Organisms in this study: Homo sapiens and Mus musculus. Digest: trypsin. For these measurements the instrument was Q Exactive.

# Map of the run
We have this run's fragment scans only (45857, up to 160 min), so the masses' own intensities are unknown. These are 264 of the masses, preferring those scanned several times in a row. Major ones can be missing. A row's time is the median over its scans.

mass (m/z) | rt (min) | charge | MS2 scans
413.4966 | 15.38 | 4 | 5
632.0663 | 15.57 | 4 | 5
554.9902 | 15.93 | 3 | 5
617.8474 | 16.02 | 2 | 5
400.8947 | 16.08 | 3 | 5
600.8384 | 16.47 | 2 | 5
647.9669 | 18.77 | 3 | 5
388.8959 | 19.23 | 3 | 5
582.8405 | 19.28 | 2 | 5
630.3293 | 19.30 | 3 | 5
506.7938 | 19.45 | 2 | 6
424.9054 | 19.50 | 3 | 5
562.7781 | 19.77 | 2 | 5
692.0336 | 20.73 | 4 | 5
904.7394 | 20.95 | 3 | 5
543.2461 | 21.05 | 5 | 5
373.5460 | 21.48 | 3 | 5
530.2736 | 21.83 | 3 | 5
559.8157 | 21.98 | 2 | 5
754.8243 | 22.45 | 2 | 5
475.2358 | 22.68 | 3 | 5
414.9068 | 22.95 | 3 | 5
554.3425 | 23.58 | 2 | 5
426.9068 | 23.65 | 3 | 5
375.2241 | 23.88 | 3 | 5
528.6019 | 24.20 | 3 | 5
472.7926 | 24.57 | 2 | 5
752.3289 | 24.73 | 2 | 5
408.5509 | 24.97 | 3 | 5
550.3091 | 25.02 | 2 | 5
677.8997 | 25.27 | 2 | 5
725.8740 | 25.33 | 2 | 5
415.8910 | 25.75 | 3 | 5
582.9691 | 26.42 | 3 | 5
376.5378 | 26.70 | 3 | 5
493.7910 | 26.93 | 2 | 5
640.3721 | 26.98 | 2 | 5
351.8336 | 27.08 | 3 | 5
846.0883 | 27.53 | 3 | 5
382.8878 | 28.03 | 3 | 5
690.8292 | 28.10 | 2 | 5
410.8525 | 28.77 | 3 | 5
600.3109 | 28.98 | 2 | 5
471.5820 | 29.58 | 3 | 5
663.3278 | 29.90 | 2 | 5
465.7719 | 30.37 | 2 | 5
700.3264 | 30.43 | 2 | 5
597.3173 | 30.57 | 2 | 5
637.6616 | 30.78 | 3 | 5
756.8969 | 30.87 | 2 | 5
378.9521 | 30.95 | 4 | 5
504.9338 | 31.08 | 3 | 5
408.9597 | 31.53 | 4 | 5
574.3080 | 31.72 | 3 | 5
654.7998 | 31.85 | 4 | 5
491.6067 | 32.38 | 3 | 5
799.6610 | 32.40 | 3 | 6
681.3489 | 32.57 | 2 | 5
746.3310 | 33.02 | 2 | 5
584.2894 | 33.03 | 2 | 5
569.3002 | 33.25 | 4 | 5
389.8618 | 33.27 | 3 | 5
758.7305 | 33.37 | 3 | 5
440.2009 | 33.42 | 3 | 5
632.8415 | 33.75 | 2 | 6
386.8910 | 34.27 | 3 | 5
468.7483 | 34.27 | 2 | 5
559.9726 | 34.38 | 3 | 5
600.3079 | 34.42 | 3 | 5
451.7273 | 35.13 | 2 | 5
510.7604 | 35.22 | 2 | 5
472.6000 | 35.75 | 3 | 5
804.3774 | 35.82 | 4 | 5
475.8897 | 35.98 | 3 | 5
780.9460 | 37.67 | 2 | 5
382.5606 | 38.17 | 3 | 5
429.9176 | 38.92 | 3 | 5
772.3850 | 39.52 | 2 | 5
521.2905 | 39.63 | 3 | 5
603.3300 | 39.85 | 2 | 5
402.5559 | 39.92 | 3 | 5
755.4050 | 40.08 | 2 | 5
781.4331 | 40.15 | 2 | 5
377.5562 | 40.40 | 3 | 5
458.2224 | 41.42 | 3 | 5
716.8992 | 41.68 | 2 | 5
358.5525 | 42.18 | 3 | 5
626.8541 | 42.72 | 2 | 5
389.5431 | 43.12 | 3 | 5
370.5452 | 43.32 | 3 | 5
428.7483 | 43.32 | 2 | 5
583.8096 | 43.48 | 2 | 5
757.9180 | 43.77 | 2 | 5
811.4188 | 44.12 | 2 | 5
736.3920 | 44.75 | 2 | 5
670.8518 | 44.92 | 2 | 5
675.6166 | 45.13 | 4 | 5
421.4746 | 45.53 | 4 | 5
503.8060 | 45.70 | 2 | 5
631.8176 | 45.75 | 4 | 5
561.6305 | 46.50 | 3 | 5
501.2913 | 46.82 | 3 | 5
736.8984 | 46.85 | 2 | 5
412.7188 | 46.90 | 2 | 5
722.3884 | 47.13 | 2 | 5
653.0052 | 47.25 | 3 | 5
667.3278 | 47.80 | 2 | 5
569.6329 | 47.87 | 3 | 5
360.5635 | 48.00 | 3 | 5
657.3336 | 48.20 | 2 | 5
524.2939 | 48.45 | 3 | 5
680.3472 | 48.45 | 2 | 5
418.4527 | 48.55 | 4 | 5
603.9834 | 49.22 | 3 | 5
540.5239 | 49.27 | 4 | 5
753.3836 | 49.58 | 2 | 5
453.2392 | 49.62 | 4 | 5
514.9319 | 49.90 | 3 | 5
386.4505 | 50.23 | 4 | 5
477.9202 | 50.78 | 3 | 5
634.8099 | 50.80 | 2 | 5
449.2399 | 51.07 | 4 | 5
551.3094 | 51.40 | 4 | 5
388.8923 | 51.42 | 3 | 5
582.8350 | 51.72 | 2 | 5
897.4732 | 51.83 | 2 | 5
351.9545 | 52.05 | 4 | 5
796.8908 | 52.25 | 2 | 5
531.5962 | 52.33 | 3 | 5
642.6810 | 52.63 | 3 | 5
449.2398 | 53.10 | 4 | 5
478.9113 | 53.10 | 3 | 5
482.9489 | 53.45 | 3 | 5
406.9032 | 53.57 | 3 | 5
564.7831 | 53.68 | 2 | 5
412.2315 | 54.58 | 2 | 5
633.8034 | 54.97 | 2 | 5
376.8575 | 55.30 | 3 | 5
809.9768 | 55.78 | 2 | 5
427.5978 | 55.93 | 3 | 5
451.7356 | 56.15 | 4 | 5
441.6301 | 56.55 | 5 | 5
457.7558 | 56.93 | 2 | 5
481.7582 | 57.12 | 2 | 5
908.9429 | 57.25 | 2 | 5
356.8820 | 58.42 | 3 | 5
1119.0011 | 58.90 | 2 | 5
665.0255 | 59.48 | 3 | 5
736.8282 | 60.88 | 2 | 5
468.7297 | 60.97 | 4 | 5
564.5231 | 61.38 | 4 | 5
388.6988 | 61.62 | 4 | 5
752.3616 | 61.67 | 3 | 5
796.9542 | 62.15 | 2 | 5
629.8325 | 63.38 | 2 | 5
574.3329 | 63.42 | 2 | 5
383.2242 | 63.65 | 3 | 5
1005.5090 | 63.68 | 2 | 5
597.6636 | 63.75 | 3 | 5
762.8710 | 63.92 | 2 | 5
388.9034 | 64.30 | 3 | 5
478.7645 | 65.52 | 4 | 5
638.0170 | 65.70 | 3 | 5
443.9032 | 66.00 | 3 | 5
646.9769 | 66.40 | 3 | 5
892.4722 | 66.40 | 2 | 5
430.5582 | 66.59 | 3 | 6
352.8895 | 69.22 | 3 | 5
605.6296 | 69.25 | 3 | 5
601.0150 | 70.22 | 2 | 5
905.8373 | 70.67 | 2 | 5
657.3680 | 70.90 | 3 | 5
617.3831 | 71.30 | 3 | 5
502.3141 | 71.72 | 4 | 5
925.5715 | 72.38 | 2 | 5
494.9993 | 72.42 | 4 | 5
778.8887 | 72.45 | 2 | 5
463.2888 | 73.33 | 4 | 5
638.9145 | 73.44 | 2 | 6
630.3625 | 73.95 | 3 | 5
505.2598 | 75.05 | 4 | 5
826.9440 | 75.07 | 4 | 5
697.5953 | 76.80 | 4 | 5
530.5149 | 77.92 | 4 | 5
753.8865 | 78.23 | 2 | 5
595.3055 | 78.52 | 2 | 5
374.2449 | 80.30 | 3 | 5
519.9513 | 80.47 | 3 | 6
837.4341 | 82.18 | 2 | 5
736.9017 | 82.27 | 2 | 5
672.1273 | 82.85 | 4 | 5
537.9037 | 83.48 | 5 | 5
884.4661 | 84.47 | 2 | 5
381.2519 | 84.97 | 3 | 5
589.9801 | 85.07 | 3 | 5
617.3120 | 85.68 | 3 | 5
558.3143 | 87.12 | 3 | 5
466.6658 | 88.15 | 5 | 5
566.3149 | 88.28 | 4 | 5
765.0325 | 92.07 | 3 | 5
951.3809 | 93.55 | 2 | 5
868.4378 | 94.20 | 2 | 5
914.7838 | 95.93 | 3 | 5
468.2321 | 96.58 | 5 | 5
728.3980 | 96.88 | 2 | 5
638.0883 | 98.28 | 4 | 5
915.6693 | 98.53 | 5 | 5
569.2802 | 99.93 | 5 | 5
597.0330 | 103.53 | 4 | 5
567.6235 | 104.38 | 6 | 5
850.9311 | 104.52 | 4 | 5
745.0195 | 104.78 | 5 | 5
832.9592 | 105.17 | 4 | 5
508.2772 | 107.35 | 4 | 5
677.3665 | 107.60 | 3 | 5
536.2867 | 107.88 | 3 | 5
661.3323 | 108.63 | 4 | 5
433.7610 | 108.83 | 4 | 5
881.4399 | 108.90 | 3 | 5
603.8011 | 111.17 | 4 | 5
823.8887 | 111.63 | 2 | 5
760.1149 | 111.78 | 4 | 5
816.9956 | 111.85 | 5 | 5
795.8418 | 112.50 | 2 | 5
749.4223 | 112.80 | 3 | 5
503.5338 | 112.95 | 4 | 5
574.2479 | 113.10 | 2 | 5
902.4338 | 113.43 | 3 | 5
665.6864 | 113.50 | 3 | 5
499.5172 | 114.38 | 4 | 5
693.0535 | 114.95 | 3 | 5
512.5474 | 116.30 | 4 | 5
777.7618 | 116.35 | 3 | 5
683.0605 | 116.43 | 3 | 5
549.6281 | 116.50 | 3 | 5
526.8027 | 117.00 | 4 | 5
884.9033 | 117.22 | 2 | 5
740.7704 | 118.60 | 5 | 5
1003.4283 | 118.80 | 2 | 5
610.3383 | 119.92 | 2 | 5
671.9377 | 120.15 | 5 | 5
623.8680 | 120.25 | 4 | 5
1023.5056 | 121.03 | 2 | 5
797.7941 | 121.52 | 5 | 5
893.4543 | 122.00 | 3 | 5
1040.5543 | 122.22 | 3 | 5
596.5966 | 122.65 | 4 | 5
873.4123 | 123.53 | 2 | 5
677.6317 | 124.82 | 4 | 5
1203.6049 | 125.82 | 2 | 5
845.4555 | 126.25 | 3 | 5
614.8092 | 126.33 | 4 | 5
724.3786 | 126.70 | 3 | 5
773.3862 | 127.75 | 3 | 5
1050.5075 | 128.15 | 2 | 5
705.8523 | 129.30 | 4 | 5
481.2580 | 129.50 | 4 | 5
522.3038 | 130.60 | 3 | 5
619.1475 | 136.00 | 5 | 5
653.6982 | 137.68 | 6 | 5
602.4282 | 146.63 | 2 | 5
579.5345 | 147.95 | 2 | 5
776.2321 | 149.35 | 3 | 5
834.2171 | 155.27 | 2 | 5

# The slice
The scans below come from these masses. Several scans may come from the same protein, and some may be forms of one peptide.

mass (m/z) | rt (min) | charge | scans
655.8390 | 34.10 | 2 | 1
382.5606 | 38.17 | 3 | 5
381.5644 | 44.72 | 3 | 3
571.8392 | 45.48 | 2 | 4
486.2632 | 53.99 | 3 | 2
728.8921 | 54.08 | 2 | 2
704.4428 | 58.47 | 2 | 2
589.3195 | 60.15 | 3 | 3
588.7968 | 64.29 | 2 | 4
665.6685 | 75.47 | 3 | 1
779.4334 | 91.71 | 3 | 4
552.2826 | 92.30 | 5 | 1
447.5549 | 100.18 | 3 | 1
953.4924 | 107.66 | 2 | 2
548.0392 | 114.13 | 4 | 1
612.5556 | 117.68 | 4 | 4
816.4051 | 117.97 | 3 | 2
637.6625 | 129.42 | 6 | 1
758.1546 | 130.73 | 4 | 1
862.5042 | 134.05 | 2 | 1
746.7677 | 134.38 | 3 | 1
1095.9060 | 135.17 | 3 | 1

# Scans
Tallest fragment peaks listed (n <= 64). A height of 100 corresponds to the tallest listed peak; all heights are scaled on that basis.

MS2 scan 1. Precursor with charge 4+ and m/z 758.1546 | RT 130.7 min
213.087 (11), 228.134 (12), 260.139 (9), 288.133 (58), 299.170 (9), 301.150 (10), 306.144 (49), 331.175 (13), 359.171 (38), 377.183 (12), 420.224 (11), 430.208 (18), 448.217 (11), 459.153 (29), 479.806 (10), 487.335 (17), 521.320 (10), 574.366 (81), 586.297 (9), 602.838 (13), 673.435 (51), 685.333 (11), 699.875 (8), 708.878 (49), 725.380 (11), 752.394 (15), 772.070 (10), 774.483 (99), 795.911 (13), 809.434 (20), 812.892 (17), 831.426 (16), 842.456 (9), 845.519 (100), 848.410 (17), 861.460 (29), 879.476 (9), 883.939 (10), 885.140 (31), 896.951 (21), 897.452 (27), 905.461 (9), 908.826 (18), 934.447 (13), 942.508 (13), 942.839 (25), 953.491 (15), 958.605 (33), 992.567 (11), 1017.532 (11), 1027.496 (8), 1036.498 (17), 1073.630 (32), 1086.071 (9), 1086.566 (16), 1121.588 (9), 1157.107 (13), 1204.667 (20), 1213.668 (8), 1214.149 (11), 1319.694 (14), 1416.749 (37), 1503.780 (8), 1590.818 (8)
Interpretation: GFTAAGVLAAHKIMASSPDMDLATVSALRK (prob. 0.99)
Fragment annotation: {"internal-PD": 213.087, "internal-AGV": 228.134, "b3-H2O": 288.133, "internal-AAGV": 299.170, "internal-TAAG": 301.150, "b3": 306.144, "b4-H2O": 359.171, "b4": 377.183, "a5": 420.224, "b5-H2O": 430.208, "b5": 448.217, "internal-PDMD": 459.153, "y9++": 479.806, "y4": 487.335, "y5": 574.366, "b7-H2O": 586.297, "y11++": 602.838, "y6": 673.435, "y13-H2O++": 699.875, "y13++": 708.878, "y14++": 752.394, "y7": 774.483, "y15++": 795.911, "y23+++": 809.434, "y16++": 831.426, "y24+++": 842.456, "y8": 845.519, "y25+++": 861.460, "y26+++": 885.140, "y17++": 896.951, "y17++ M+1": 897.452, "y27+++": 908.826, "y28+++": 942.508, "y28+++ M+1": 942.839, "y18++": 953.491, "y9": 958.605, "y19++": 1017.532, "b21-H2O++": 1027.496, "b21++": 1036.498, "y10": 1073.630, "y20++": 1086.071, "y20++ M+1": 1086.566, "y21++": 1121.588, "y22++": 1157.107, "y11": 1204.667, "y12": 1319.694, "y13": 1416.749, "y14": 1503.780, "y15": 1590.818}

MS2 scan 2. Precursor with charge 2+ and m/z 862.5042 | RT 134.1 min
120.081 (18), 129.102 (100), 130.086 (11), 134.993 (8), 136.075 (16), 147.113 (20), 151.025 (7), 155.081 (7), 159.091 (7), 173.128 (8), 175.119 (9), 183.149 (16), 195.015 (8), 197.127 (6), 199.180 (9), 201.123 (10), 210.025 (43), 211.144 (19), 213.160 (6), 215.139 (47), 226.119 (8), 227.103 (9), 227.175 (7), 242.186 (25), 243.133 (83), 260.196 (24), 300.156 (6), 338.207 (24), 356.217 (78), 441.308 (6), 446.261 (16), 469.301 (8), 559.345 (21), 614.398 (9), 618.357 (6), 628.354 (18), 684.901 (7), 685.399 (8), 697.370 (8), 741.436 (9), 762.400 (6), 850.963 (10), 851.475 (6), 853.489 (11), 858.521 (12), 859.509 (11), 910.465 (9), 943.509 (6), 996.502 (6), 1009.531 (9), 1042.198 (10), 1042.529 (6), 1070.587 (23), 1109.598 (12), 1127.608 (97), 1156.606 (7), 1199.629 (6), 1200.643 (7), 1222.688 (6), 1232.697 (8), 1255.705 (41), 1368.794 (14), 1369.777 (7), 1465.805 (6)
Interpretation: EILLKGPDWILGEIK (prob. 0.99)
Fragment annotation: {"y1-H2O": 129.102, "y1-NH3": 130.086, "y1": 147.113, "internal-GP": 155.081, "imm W": 159.091, "internal-IL-CO": 199.180, "a2": 215.139, "internal-IL": 227.175, "y2-H2O": 242.186, "b2": 243.133, "y2": 260.196, "internal-LGE": 300.156, "b3-H2O": 338.207, "b3": 356.217, "a4": 441.308, "y4": 446.261, "b4": 469.301, "y5": 559.345, "y11++": 628.354, "y12++": 684.901, "y12++ M+1": 685.399, "y13++": 741.436, "prec-H2O++": 853.489, "y9": 1070.587, "y10-H2O": 1109.598, "y10": 1127.608, "y11": 1255.705, "y12": 1368.794}

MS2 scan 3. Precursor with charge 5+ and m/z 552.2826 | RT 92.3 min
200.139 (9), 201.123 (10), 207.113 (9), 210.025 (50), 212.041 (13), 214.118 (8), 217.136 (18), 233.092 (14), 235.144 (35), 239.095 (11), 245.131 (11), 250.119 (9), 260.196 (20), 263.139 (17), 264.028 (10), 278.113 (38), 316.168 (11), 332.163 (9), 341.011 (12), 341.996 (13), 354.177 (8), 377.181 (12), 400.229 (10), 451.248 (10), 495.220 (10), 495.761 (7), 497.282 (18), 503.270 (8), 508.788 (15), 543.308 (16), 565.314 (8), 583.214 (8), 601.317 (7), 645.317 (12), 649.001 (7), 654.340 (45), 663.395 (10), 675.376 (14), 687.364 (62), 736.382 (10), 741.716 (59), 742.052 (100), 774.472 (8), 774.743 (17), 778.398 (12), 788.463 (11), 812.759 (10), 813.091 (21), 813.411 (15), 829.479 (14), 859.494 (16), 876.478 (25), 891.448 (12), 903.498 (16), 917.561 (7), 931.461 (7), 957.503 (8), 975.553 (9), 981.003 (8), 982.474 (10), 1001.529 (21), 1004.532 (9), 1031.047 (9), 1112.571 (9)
Interpretation: SAYNVYVAERFQEAKGDSPQEKLK (prob. 0.90)
Fragment annotation: {"y2": 260.196, "internal-YNV": 377.181, "y10++": 565.314, "y17+++": 654.340, "y18+++": 687.364, "y19+++": 741.716, "y19+++ M+1": 742.052, "y20+++": 774.743, "y21+++": 812.759, "y21+++ M+1": 813.091, "y7": 829.479, "y17++": 981.003, "y9": 1001.529}

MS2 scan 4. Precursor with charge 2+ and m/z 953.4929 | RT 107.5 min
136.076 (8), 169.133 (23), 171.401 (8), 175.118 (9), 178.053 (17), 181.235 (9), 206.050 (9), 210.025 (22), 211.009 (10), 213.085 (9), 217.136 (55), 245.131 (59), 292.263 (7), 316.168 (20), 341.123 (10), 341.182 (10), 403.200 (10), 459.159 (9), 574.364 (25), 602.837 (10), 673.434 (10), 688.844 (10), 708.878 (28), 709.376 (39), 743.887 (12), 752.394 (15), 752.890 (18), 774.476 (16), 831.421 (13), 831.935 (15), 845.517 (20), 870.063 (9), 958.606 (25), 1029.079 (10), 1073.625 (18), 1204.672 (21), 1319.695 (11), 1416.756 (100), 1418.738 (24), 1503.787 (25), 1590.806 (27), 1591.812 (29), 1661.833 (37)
Compared with scan 1, the neutral mass is about 1123.62 Da lighter. The peaks in common include scan 1's y11++, y12, y13, y13++, y14, y14++, y15 and y16++.
Interpretation: IMASSPDMDLATVSALRK (prob. 0.99)
Fragment annotation: {"internal-PD": 213.085, "a2": 217.136, "b2": 245.131, "b3": 316.168, "b4": 403.200, "y5": 574.364, "y11++": 602.837, "y6": 673.434, "y13++": 708.878, "y13++ M+1": 709.376, "y14-NH3++": 743.887, "y14++": 752.394, "y14++ M+1": 752.890, "y7": 774.476, "y16++": 831.421, "y8": 845.517, "y9": 958.606, "y10": 1073.625, "y11": 1204.672, "y12": 1319.695, "y13": 1416.756, "y14": 1503.787, "y15": 1590.806, "y15 M+1": 1591.812, "y16": 1661.833}

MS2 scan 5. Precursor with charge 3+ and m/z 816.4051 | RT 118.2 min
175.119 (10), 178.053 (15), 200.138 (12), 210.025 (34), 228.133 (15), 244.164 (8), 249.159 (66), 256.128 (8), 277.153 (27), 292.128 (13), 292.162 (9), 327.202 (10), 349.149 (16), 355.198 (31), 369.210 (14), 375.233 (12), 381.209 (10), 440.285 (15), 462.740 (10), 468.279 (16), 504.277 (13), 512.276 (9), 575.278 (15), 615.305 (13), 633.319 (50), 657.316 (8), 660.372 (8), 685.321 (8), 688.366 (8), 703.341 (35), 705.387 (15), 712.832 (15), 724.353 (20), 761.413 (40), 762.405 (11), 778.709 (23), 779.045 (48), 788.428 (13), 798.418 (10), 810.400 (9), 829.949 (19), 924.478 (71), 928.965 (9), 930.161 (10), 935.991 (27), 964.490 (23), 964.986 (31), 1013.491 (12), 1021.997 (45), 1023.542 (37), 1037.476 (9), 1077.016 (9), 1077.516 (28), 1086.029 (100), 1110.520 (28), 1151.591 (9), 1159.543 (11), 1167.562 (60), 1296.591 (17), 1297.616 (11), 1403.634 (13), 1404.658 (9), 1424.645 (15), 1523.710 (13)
Interpretation: IYQDAYRAEWQVYKEEISR (prob. 0.99)
Fragment annotation: {"y1": 175.119, "internal-QV-CO": 200.138, "internal-QV": 228.133, "a2": 249.159, "b2": 277.153, "internal-YQ": 292.128, "internal-YK": 292.162, "y3": 375.233, "y6++": 381.209, "y7++": 462.740, "y4": 504.277, "y8++": 512.276, "y5-H2O": 615.305, "y5": 633.319, "b11++": 712.832, "y17+++": 724.353, "y6": 761.413, "y18+++": 778.709, "y18+++ M+1": 779.045, "prec-H2O+++": 810.400, "y7": 924.478, "y14++": 928.965, "y15++": 964.490, "y15++ M+1": 964.986, "y16-NH3++": 1013.491, "y16++": 1021.997, "y8": 1023.542, "y17-H2O++": 1077.016, "y17-NH3++": 1077.516, "y17++": 1086.029, "b9": 1110.520, "y9": 1151.591, "y18++": 1167.562, "b10": 1296.591, "b11": 1424.645, "b12": 1523.710}

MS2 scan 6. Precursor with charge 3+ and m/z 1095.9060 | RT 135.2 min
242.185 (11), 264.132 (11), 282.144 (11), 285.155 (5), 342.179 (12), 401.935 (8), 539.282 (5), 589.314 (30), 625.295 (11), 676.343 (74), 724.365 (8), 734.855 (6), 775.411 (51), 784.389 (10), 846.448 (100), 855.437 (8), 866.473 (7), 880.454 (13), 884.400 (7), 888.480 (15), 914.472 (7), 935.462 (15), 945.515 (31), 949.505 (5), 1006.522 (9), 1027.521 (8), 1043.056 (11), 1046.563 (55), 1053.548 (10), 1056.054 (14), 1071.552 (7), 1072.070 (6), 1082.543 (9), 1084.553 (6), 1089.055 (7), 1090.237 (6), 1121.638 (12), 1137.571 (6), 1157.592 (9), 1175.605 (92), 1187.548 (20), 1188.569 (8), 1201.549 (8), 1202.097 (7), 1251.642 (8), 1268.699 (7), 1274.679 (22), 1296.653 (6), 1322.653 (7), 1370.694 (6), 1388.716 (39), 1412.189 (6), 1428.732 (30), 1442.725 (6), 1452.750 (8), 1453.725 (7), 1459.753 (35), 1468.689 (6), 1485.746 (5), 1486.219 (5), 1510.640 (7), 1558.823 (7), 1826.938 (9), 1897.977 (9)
Interpretation: LKPPFPADVGVFGCPTTVANVETVAVSPTICR (prob. 0.99)
Fragment annotation: {"b2": 242.185, "internal-VAN": 285.155, "internal-PPF": 342.179, "internal-PADVGV": 539.282, "y5": 589.314, "internal-PPFPAD": 625.295, "y6": 676.343, "y7": 775.411, "y8": 846.448, "b17-H2O++": 855.437, "b8": 866.473, "y9": 945.515, "b20++": 1006.522, "y10": 1046.563, "b21++": 1056.054, "b11": 1121.638, "y11-H2O": 1157.592, "y11": 1175.605, "y24-NH3++": 1202.097, "b12": 1268.699, "y12": 1274.679, "y13-H2O": 1370.694, "y13": 1388.716, "b14": 1428.732, "y14-NH3": 1442.725, "y14": 1459.753, "y15": 1558.823, "b18": 1826.938, "b19": 1897.977}

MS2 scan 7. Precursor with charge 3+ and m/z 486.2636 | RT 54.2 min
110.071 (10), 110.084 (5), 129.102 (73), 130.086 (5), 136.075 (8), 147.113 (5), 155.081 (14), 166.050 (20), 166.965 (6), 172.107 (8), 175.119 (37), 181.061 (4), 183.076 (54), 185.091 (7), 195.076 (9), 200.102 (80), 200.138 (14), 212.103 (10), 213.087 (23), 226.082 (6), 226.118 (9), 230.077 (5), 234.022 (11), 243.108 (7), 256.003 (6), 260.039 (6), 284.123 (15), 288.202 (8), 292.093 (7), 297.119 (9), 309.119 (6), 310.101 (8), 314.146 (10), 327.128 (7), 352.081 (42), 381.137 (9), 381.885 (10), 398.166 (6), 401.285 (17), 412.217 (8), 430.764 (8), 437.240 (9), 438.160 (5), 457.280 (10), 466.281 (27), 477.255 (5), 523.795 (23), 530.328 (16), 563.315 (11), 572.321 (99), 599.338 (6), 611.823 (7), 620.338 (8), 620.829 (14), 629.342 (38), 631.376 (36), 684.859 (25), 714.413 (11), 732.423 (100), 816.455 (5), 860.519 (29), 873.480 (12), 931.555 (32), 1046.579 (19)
Interpretation: AQNPDAKTTELIR (prob. 0.99)
Fragment annotation: {"a2": 172.107, "y1": 175.119, "b2-NH3": 183.076, "internal-PD-CO": 185.091, "b2": 200.102, "internal-AK": 200.138, "internal-NP": 212.103, "internal-PD": 213.087, "internal-QN": 243.108, "internal-PDA": 284.123, "y2": 288.202, "b3-NH3": 297.119, "b3": 314.146, "internal-NPD": 327.128, "y10+++": 381.885, "internal-NPDA": 398.166, "y3": 401.285, "internal-PDAK": 412.217, "y7++": 430.764, "y8-H2O++": 457.280, "y8++": 466.281, "y9++": 523.795, "y4": 530.328, "y10-H2O++": 563.315, "y10++": 572.321, "y11-H2O++": 620.338, "y11-NH3++": 620.829, "y11++": 629.342, "y5": 631.376, "y12-NH3++": 684.859, "y6-H2O": 714.413, "y6": 732.423, "y7": 860.519, "y8": 931.555, "y9": 1046.579}

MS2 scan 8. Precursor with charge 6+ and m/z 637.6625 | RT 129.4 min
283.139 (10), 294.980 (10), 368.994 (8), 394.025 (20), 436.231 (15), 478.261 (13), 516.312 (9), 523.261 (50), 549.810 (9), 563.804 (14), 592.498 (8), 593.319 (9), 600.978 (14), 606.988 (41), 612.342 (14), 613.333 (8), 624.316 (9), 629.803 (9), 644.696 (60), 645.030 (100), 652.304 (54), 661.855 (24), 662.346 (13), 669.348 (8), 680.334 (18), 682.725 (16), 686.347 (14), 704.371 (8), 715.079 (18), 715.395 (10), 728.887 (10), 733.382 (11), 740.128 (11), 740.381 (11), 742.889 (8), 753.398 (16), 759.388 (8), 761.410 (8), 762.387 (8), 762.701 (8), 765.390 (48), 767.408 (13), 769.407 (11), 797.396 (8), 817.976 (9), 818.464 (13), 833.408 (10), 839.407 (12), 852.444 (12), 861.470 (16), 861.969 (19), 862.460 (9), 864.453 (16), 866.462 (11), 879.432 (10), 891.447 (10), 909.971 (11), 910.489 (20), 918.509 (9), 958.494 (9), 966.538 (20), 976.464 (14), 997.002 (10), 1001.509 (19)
Interpretation: MLLHSEQHPGQLKDNVSSPGGATIHALHVLESGGFR selected as M+1 (prob. 0.85); alternatively something unlisted (prob. 0.15)
Fragment annotation: {"internal-PGQ": 283.139, "y4": 436.231, "y5": 523.261, "y11++": 593.319, "y18+++": 606.988, "b11++": 629.803, "y6": 652.304, "y12++": 661.855, "b12++": 686.347, "y7": 765.390, "b24+++": 833.408, "b7": 839.407, "y17-H2O++": 852.444, "y17++": 861.470, "y17++ M+1": 861.969, "y8": 864.453, "y18++": 909.971, "b8": 976.464, "y20++": 997.002, "y9": 1001.509}

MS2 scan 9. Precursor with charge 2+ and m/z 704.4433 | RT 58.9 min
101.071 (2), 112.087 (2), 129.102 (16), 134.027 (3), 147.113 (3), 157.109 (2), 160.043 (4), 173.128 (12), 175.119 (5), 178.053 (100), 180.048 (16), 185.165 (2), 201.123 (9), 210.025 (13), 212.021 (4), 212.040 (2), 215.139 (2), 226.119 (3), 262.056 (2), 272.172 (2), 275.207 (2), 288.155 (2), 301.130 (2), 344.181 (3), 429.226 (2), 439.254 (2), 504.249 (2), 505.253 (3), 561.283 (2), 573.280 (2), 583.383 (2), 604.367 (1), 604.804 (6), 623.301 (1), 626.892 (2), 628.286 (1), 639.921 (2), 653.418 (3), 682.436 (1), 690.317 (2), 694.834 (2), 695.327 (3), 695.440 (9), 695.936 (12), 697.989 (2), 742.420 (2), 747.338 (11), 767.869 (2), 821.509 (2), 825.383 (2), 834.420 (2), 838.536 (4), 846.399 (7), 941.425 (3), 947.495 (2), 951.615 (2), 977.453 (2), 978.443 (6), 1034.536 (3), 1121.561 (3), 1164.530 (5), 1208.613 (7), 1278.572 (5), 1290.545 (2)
Interpretation: ELTLLGKPKRPR (prob. 0.90)
Fragment annotation: {"imm R-NH3": 112.087, "y1-H2O": 157.109, "y1": 175.119, "a2": 215.139, "y2": 272.172, "b3": 344.181, "b4-H2O": 439.254, "y10++": 583.383, "y11++": 639.921, "y5": 653.418, "prec-H2O++": 695.440, "prec-NH3++": 695.936, "y7-NH3": 821.509, "y7": 838.536, "y8": 951.615}

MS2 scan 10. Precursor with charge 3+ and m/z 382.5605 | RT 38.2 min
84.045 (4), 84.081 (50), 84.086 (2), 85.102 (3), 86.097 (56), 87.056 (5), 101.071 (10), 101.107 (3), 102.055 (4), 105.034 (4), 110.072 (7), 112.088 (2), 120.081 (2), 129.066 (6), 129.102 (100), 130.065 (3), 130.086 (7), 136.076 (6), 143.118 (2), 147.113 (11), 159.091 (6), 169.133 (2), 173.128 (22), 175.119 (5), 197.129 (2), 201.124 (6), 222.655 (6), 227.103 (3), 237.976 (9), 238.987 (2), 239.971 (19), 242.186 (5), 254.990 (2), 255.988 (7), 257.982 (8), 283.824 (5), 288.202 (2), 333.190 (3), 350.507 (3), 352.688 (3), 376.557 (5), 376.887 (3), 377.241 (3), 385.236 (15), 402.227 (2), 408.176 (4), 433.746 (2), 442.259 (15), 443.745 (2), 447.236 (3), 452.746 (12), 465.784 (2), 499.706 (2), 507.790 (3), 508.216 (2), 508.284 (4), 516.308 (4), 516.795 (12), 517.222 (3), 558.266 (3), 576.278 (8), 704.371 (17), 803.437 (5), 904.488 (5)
Interpretation: LKTVKENWK (prob. 0.99)
Fragment annotation: {"imm E-H2O": 84.045, "imm K-NH3": 84.081, "imm L/I": 86.097, "imm N": 87.056, "imm K": 101.107, "imm E": 102.055, "y1-H2O": 129.102, "y1-NH3": 130.086, "y1": 147.113, "imm W": 159.091, "b2": 242.186, "y2": 333.190, "y5++": 352.688, "prec-H2O+++": 376.557, "prec-NH3+++": 376.887, "y6++": 402.227, "y7-H2O++": 443.745, "y3": 447.236, "y7++": 452.746, "y8-H2O++": 507.790, "y8-NH3++": 508.284, "y8++": 516.795, "y4-H2O": 558.266, "y4": 576.278, "y5": 704.371, "y6": 803.437, "y7": 904.488}

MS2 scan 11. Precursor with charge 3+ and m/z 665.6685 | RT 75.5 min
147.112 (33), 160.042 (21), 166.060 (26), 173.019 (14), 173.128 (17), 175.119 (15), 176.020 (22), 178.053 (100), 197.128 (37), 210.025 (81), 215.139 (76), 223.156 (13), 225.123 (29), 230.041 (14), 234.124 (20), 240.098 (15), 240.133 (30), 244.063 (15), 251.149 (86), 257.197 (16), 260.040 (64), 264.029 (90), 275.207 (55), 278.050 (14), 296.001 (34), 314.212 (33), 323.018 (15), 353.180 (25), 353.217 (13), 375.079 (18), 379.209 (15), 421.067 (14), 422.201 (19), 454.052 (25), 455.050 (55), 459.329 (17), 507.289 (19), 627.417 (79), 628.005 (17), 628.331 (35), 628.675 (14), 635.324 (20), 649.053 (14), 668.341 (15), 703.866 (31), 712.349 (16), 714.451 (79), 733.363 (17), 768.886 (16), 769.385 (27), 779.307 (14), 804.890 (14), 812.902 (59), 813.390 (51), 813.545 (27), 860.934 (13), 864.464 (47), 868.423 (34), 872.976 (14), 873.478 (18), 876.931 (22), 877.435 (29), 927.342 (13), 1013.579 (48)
Interpretation: ELQSMADQEQVSPAAIKK and a sodium ion in place of a proton (+21.982 Da), position not fixed by the fragments (prob. 0.90)
Fragment annotation: {"y1": 147.112, "a2": 215.139, "b2-H2O": 225.123, "internal-PAA": 240.133, "y2-H2O": 257.197, "y2": 275.207, "y6++": 314.212, "b3-H2O": 353.180, "internal-PAAI": 353.217, "y4": 459.329, "y6": 627.417, "y12++": 668.341, "y13++": 703.866, "y7": 714.451, "y14++": 769.385, "y15++": 812.902, "y16-NH3++": 868.423, "y16++": 876.931, "y16++ M+1": 877.435}

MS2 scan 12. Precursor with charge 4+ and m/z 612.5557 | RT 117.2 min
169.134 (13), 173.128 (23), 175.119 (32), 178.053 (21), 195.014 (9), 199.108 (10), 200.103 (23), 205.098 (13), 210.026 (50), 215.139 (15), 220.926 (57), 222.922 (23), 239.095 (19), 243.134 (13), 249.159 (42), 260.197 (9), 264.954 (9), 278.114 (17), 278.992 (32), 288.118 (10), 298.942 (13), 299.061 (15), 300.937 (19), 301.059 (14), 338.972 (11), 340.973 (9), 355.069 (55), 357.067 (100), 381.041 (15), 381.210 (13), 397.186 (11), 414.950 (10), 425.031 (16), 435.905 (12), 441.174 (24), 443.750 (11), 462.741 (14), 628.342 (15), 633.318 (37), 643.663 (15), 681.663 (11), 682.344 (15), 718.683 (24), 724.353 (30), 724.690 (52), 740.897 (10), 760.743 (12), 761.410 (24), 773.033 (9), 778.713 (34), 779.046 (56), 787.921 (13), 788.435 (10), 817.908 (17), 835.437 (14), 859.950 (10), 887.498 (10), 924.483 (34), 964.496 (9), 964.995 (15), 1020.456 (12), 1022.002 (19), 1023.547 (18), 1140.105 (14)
The same neutral mass as scan 5, in a different charge state. Recurring here: scan 5's y6++, y7, y7++, y8, y15++, y16++, y17+++ and y18+++.
Interpretation: IYQDAYRAEWQVYKEEISR (prob. 0.99)
Fragment annotation: {"y1": 175.119, "a2": 249.159, "y6++": 381.210, "y7++": 462.741, "y5": 633.318, "y16+++": 681.663, "y17+++": 724.353, "y17+++ M+1": 724.690, "y6": 761.410, "y18+++": 778.713, "y18+++ M+1": 779.046, "y7": 924.483, "y15++": 964.496, "y15++ M+1": 964.995, "y16++": 1022.002, "y8": 1023.547}

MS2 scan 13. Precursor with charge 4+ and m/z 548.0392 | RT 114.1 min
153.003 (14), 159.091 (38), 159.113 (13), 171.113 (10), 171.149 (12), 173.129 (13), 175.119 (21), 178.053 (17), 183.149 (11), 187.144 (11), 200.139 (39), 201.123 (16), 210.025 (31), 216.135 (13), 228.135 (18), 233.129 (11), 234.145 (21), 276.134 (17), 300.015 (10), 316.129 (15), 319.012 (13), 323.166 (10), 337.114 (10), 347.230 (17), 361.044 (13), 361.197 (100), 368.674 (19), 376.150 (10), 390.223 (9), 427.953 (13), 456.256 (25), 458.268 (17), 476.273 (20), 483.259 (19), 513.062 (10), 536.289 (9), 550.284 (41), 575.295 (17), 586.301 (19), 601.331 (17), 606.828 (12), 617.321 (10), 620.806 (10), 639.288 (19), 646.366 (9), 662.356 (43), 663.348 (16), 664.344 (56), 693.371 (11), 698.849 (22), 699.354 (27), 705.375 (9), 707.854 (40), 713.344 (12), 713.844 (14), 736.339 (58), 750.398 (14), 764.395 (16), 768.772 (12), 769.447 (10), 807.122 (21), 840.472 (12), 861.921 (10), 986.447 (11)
Interpretation: FVRGDARPAEIDSLWEISK (prob. 0.99)
Fragment annotation: {"imm W": 159.091, "y2-H2O": 216.135, "y2": 234.145, "y5-NH3++": 323.166, "y3": 347.230, "y4-H2O": 458.268, "y4": 476.273, "b10++": 550.284, "b5": 575.295, "b11++": 606.828, "y5": 662.356, "b12++": 664.344, "b13-H2O++": 698.849, "b13-NH3++": 699.354, "b13++": 707.854, "b14++": 764.395}

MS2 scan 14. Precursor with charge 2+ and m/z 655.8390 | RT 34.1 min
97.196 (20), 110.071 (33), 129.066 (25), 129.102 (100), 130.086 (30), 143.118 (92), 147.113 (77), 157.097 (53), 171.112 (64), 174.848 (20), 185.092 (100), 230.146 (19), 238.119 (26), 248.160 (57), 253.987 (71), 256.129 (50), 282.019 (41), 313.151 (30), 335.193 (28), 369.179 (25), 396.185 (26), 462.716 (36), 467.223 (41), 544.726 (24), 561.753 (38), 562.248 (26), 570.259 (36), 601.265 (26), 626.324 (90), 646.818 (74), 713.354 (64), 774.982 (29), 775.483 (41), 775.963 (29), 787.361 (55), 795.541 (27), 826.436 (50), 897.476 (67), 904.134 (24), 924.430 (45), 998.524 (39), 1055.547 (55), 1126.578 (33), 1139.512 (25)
Interpretation: SPAGTALSPSGHTK (prob. 0.99)
Fragment annotation: {"imm H": 110.071, "internal-AG": 129.066, "y1-H2O": 129.102, "y1-NH3": 130.086, "y1": 147.113, "a2": 157.097, "b2": 185.092, "y2-H2O": 230.146, "b3-H2O": 238.119, "y2": 248.160, "b3": 256.129, "b4": 313.151, "b5-H2O": 396.185, "b6-H2O": 467.223, "y6": 626.324, "y7": 713.354, "y8": 826.436, "y9": 897.476, "y10": 998.524, "y11": 1055.547, "y12": 1126.578}

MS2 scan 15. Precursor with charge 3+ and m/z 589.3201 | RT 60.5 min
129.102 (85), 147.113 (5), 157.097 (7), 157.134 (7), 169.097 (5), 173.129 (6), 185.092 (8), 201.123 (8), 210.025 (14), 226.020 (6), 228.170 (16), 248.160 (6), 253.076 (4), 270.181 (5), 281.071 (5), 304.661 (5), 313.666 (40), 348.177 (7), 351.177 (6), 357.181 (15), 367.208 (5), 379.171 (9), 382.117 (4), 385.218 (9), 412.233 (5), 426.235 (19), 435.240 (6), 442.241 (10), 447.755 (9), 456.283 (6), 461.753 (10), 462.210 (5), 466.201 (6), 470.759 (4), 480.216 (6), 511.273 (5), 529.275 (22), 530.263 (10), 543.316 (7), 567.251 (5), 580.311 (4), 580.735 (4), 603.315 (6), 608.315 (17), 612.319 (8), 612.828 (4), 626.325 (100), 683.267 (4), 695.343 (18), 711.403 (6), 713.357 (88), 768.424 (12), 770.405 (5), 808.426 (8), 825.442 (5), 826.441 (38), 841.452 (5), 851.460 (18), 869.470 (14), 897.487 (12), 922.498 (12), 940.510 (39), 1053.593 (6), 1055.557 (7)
Compared with scan 14, the neutral mass is about 455.28 Da heavier. The peaks in common include scan 14's y1, y2, y6, y7, y8 and y11. Moved by the same mass: scan 14's b3 to 711.403 (b7 here), b4 to 768.424 (b8 here).
Interpretation: VKLDSPAGTALSPSGHTK (prob. 0.99)
Fragment annotation: {"y1-H2O": 129.102, "y1": 147.113, "internal-SP-CO": 157.097, "internal-PA": 169.097, "internal-LS-CO": 173.129, "internal-SP": 185.092, "internal-LS": 201.123, "b2": 228.170, "y2": 248.160, "y6-H2O++": 304.661, "y6++": 313.666, "y7-H2O++": 348.177, "y7++": 357.181, "y3-H2O": 367.208, "internal-PSGH": 379.171, "y3": 385.218, "b9-H2O++": 426.235, "b9++": 435.240, "y4": 442.241, "b4": 456.283, "b10-H2O++": 461.753, "b10++": 470.759, "internal-PSGHT": 480.216, "y5": 529.275, "b5": 543.316, "y13-H2O++": 603.315, "y6-H2O": 608.315, "y13++": 612.319, "y6": 626.325, "y7-H2O": 695.343, "b7": 711.403, "y7": 713.357, "b8": 768.424, "y8-H2O": 808.426, "y8": 826.441, "b9-H2O": 851.460, "b9": 869.470, "b10-H2O": 922.498, "b10": 940.510, "b11": 1053.593, "y11": 1055.557}

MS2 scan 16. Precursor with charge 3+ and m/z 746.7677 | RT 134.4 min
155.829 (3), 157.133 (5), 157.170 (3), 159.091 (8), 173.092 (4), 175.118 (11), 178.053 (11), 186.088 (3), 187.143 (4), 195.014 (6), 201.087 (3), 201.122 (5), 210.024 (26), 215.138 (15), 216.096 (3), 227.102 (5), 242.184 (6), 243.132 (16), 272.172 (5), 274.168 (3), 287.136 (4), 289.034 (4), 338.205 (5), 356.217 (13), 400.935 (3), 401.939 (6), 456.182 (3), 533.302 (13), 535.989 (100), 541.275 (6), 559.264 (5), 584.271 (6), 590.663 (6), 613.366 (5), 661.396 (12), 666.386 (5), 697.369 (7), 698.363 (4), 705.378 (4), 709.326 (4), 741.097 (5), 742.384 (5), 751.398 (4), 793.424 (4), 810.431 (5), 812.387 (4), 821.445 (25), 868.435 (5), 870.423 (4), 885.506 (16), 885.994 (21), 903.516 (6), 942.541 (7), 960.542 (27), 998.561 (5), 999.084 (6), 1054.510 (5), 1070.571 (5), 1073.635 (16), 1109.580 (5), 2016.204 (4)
Against scan 2, this peptide measures about 514.29 Da heavier. Shared peaks include that scan's b2 and b3. Shifted by that mass, divided by the ion's charge: that scan's y1 to 661.396 (y6 here), y4 to 960.542 (y9 here), y5 to 1073.635 (y10 here), y11++ to 885.506 (y16++ here).
Interpretation: EILLKGPDWILGEIKTSGLR (prob. 0.99)
Fragment annotation: {"imm W": 159.091, "y1": 175.118, "a2": 215.138, "b2": 243.132, "b3-H2O": 338.205, "b3": 356.217, "internal-GPDW": 456.182, "y5": 533.302, "y6": 661.396, "prec-NH3+++": 741.097, "y15++": 821.445, "y16++": 885.506, "y8": 903.516, "y9-H2O": 942.541, "y9": 960.542, "y10": 1073.635}

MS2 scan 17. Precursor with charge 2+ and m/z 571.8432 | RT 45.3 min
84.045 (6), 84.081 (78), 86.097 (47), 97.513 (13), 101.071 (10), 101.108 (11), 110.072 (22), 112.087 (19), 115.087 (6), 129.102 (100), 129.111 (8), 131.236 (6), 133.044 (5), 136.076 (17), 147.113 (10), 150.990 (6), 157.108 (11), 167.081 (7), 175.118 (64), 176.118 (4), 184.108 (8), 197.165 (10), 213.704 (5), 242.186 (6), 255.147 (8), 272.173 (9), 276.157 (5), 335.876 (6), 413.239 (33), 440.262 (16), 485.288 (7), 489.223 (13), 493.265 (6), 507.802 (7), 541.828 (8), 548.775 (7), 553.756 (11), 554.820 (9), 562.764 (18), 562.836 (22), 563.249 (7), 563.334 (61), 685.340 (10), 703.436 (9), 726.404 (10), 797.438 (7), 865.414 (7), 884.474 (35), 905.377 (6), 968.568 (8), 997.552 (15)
Interpretation: KLSAFRPAPR (prob. 0.99)
Fragment annotation: {"imm K-NH3": 84.081, "imm L/I": 86.097, "a1": 101.108, "imm R-NH3": 112.087, "y1-H2O": 157.108, "y1": 175.118, "b2": 242.186, "y2-NH3": 255.147, "y2": 272.173, "y4": 440.262, "y9++": 507.802, "prec-H2O++": 562.836, "prec-NH3++": 563.334, "y6-NH3": 726.404, "y7-NH3": 797.438, "y8-NH3": 884.474, "b9": 968.568, "y9-NH3": 997.552}

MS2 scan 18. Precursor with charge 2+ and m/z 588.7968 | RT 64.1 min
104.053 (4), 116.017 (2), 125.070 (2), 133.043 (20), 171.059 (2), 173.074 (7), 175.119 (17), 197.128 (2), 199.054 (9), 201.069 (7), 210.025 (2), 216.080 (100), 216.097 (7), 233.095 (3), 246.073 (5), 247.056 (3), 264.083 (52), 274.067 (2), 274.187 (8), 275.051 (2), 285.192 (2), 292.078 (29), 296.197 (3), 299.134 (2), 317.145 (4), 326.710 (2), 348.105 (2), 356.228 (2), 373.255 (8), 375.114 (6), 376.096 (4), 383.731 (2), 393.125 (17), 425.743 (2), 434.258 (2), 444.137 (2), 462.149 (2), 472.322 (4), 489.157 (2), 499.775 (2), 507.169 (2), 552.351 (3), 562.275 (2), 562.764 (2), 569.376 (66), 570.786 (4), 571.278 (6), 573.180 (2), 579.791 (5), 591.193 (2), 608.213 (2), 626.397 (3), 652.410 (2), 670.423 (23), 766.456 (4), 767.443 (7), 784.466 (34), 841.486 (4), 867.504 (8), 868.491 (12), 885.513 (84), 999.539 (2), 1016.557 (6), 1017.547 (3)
Interpretation: C(+57.02)MTNTPVVVR (prob. 0.99)
Fragment annotation: {"imm M": 104.053, "a1": 133.043, "y1": 175.119, "internal-PV": 197.128, "internal-TN": 216.097, "internal-MT": 233.095, "a2": 264.083, "b2-H2O": 274.067, "y2": 274.187, "y5++": 285.192, "b2": 292.078, "internal-PVV": 296.197, "internal-TNT-H2O": 299.134, "internal-TNT": 317.145, "y6-H2O++": 326.710, "y3-NH3": 356.228, "y3": 373.255, "b3-H2O": 375.114, "y7-H2O++": 383.731, "b3": 393.125, "y8-H2O++": 434.258, "y4": 472.322, "b4-H2O": 489.157, "y9-H2O++": 499.775, "b4": 507.169, "y5-NH3": 552.351, "y5": 569.376, "prec-H2O++": 579.791, "b5-NH3": 591.193, "b5": 608.213, "y6-H2O": 652.410, "y6": 670.423, "y7-H2O": 766.456, "y7-NH3": 767.443, "y7": 784.466, "y8-H2O": 867.504, "y8-NH3": 868.491, "y8": 885.513, "y9": 1016.557}

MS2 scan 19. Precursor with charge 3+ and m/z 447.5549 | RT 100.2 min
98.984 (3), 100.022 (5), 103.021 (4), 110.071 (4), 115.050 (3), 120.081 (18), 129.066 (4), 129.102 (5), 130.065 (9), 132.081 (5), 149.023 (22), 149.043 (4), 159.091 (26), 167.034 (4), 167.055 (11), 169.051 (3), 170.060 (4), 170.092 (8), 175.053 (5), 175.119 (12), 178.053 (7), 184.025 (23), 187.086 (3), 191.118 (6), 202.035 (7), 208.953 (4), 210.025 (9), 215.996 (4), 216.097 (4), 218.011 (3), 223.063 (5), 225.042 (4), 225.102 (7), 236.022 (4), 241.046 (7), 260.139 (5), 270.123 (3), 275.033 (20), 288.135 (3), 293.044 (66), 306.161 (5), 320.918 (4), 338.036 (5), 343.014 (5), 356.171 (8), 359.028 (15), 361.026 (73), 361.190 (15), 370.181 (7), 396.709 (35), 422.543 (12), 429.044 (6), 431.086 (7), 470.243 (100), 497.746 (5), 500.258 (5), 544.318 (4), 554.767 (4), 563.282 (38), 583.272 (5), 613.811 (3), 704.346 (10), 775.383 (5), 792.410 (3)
Interpretation: GGTWFAGFGRER (prob. 0.99)
Fragment annotation: {"b2": 115.050, "imm F": 120.081, "imm W": 159.091, "y1": 175.119, "b3": 216.097, "y6++": 361.190, "y7++": 396.709, "y8++": 470.243, "y4-NH3": 500.258, "y9-NH3++": 554.767, "y9++": 563.282, "y10++": 613.811, "y6-NH3": 704.346, "y7-NH3": 775.383, "y7": 792.410}

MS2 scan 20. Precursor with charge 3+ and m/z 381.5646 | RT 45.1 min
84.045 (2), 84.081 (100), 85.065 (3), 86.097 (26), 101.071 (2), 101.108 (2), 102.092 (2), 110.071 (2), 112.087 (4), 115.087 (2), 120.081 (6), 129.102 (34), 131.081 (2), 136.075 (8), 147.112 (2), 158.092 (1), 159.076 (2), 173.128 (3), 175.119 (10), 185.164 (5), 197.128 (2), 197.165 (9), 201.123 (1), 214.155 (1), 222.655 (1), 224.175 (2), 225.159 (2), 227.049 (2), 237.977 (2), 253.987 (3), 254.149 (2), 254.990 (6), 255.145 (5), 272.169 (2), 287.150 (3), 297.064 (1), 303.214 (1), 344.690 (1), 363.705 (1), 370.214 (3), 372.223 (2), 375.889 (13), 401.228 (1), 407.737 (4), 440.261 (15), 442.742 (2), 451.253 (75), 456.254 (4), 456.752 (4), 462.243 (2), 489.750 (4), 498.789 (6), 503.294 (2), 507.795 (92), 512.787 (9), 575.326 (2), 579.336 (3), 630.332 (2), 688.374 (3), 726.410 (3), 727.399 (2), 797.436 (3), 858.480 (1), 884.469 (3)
The same neutral mass as scan 17, at another charge and at about the same time. The peaks in common include scan 17's y1, y2, y4 and y9++.
Interpretation: KLSAFRPAPR (prob. 0.99)
Fragment annotation: {"imm K-NH3": 84.081, "imm L/I": 86.097, "a1": 101.108, "imm R-NH3": 112.087, "imm F": 120.081, "internal-SA-CO": 131.081, "y1-NH3": 158.092, "internal-SA": 159.076, "internal-LS-CO": 173.128, "y1": 175.119, "internal-LS": 201.123, "b2-H2O": 224.175, "b2-NH3": 225.159, "y2-NH3": 255.145, "y2": 272.169, "y6-NH3++": 363.705, "y6++": 372.223, "prec-NH3+++": 375.889, "internal-FRP": 401.228, "y7++": 407.737, "y4": 440.261, "y8-NH3++": 442.742, "y8++": 451.253, "internal-SAFR": 462.243, "y9-H2O++": 498.789, "y9++": 507.795, "y5-NH3": 579.336, "y6-NH3": 726.410, "y7-NH3": 797.436, "y8-NH3": 884.469}

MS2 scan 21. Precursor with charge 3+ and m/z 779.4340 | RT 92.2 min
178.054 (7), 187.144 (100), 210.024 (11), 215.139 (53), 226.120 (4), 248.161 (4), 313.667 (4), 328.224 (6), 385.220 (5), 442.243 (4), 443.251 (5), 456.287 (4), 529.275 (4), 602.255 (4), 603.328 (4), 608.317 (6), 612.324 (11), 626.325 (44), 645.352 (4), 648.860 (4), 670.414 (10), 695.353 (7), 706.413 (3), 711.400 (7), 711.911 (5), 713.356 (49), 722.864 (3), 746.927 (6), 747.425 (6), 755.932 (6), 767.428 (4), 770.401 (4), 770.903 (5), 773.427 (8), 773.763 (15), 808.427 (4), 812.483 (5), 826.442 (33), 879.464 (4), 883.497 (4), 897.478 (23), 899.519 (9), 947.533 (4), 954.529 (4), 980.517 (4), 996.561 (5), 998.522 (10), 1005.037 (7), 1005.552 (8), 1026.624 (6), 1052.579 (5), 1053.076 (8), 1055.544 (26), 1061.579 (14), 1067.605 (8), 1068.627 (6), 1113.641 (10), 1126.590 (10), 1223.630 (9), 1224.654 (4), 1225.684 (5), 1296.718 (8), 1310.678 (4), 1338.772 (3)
Against scan 15, the neutral mass is about 570.34 Da heavier. Shared peaks include that scan's y4, y5, y6, y6++, y7, y8, y11 and y13++. Moved by the same mass, divided by the ion's charge: that scan's b4 to 1026.624 (b9 here), b5 to 1113.641 (b10 here), b8 to 1338.772 (b13 here), b10++ to 755.932 (b15++ here).
Interpretation: TILDKVKLDSPAGTALSPSGHTK (prob. 0.99)
Fragment annotation: {"a2": 187.144, "b2": 215.139, "internal-PAG": 226.120, "y2": 248.161, "y6++": 313.667, "b3": 328.224, "y3": 385.220, "y4": 442.243, "b4": 443.251, "y5": 529.275, "y13-H2O++": 603.328, "y6-H2O": 608.317, "y13++": 612.324, "y6": 626.325, "b6": 670.414, "y7-H2O": 695.353, "b14-H2O++": 711.400, "y7": 713.356, "b15-H2O++": 746.927, "b15-NH3++": 747.425, "b15++": 755.932, "prec-H2O+++": 773.427, "prec-NH3+++": 773.763, "y8-H2O": 808.427, "b16++": 812.483, "y8": 826.442, "y9-H2O": 879.464, "y9": 897.478, "y19++": 947.533, "y10-H2O": 980.517, "y10": 998.522, "y20++": 1005.037, "b9": 1026.624, "y21-H2O++": 1052.579, "y21-NH3++": 1053.076, "y11": 1055.544, "y21++": 1061.579, "b10": 1113.641, "y12": 1126.590, "y13": 1223.630, "y14": 1310.678, "b13": 1338.772}

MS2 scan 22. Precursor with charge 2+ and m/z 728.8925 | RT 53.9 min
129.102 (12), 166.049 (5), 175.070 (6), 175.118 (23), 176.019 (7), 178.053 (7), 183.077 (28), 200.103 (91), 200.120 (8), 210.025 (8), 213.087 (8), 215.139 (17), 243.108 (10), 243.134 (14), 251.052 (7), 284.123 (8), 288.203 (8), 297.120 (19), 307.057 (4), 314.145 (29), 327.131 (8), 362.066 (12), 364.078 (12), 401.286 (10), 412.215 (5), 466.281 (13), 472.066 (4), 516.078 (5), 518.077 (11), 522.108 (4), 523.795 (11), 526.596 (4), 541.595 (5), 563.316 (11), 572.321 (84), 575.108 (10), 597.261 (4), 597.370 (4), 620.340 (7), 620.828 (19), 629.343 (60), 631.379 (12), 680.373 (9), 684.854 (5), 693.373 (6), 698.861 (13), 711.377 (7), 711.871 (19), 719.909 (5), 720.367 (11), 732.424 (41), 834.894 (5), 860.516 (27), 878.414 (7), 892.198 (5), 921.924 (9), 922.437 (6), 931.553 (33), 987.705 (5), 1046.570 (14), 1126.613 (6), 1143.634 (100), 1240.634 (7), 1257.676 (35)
The same neutral mass as scan 7, at another charge and at about the same time. Shared peaks include that scan's y5, y6, y7, y8, y8++, y9++, y10++ and y11++.
Interpretation: AQNPDAKTTELIR (prob. 0.99)
Fragment annotation: {"y1": 175.118, "b2-NH3": 183.077, "b2": 200.103, "internal-PD": 213.087, "internal-EL-CO": 215.139, "internal-QN": 243.108, "internal-EL": 243.134, "internal-PDA": 284.123, "y2": 288.203, "b3-NH3": 297.120, "b3": 314.145, "internal-NPD": 327.131, "y3": 401.286, "internal-PDAK": 412.215, "y8++": 466.281, "y9++": 523.795, "y10-H2O++": 563.316, "y10++": 572.321, "b6": 597.261, "y11-H2O++": 620.340, "y11-NH3++": 620.828, "y11++": 629.343, "y5": 631.379, "y12-NH3++": 684.854, "y12++": 693.373, "y6": 732.424, "y7": 860.516, "y8": 931.553, "y10-NH3": 1126.613, "y10": 1143.634, "y11": 1257.676}

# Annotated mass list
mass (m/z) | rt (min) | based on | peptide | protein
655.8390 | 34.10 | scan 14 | SPAGTALSPSGHTK | PYCR1
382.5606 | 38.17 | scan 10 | LKTVKENWK | TFAM
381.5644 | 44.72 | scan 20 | KLSAFRPAPR | PYCR1
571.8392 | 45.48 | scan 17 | KLSAFRPAPR | PYCR1
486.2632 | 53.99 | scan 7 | AQNPDAKTTELIR | TFAM
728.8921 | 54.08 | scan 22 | AQNPDAKTTELIR | TFAM
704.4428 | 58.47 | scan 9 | ELTLLGKPKRPR | TFAM
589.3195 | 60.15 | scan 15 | VKLDSPAGTALSPSGHTK | PYCR1
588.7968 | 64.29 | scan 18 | C(+57.02)MTNTPVVVR | PYCR1 (or a close relative)
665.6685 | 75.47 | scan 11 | ELQSMADQEQVSPAAIKK with a sodium ion in place of a proton (+21.982 Da) (unlocalised) | PYCR1
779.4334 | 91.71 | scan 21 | TILDKVKLDSPAGTALSPSGHTK | PYCR1
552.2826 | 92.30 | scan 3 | SAYNVYVAERFQEAKGDSPQEKLK | TFAM
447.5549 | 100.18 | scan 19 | GGTWFAGFGRER | NDUFV1
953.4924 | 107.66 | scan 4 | IMASSPDMDLATVSALRK | PYCR1
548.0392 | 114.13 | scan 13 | FVRGDARPAEIDSLWEISK | NDUFV1
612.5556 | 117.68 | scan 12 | IYQDAYRAEWQVYKEEISR | TFAM
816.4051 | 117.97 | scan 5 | IYQDAYRAEWQVYKEEISR | TFAM
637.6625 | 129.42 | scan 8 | MLLHSEQHPGQLKDNVSSPGGATIHALHVLESGGFR selected as M+1 | PYCR1
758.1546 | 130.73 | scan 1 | GFTAAGVLAAHKIMASSPDMDLATVSALRK | PYCR1
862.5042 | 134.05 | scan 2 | EILLKGPDWILGEIK | NDUFV1
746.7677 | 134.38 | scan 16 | EILLKGPDWILGEIKTSGLR | NDUFV1
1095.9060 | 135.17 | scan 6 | LKPPFPADVGVFGCPTTVANVETVAVSPTICR | NDUFV1

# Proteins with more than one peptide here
- Scans 1, 4, 8, 11, 14, 15, 17, 18, 20 and 21: 9 peptides of Pyrroline-5-carboxylate reductase 1, mitochondrial (PYCR1, P32322). These scans cover residues 18-47, 107-116, 120-129, 216-251 and 267-307 of its 319 residues. 1 of the peptides could also come from a close relative.
- Scans 2, 6, 13, 16 and 19: 5 peptides of NADH dehydrogenase [ubiquinone] flavoprotein 1, mitochondrial (NDUFV1, P49821). These scans cover residues 67-86, 225-256, 258-269 and 399-417 of its 464 residues.
- Scans 3, 5, 7, 9, 10, 12 and 22: 5 peptides of Transcription factor A, mitochondrial (TFAM, Q00059). These scans cover residues 70-82, 98-116 and 148-190 of its 246 residues.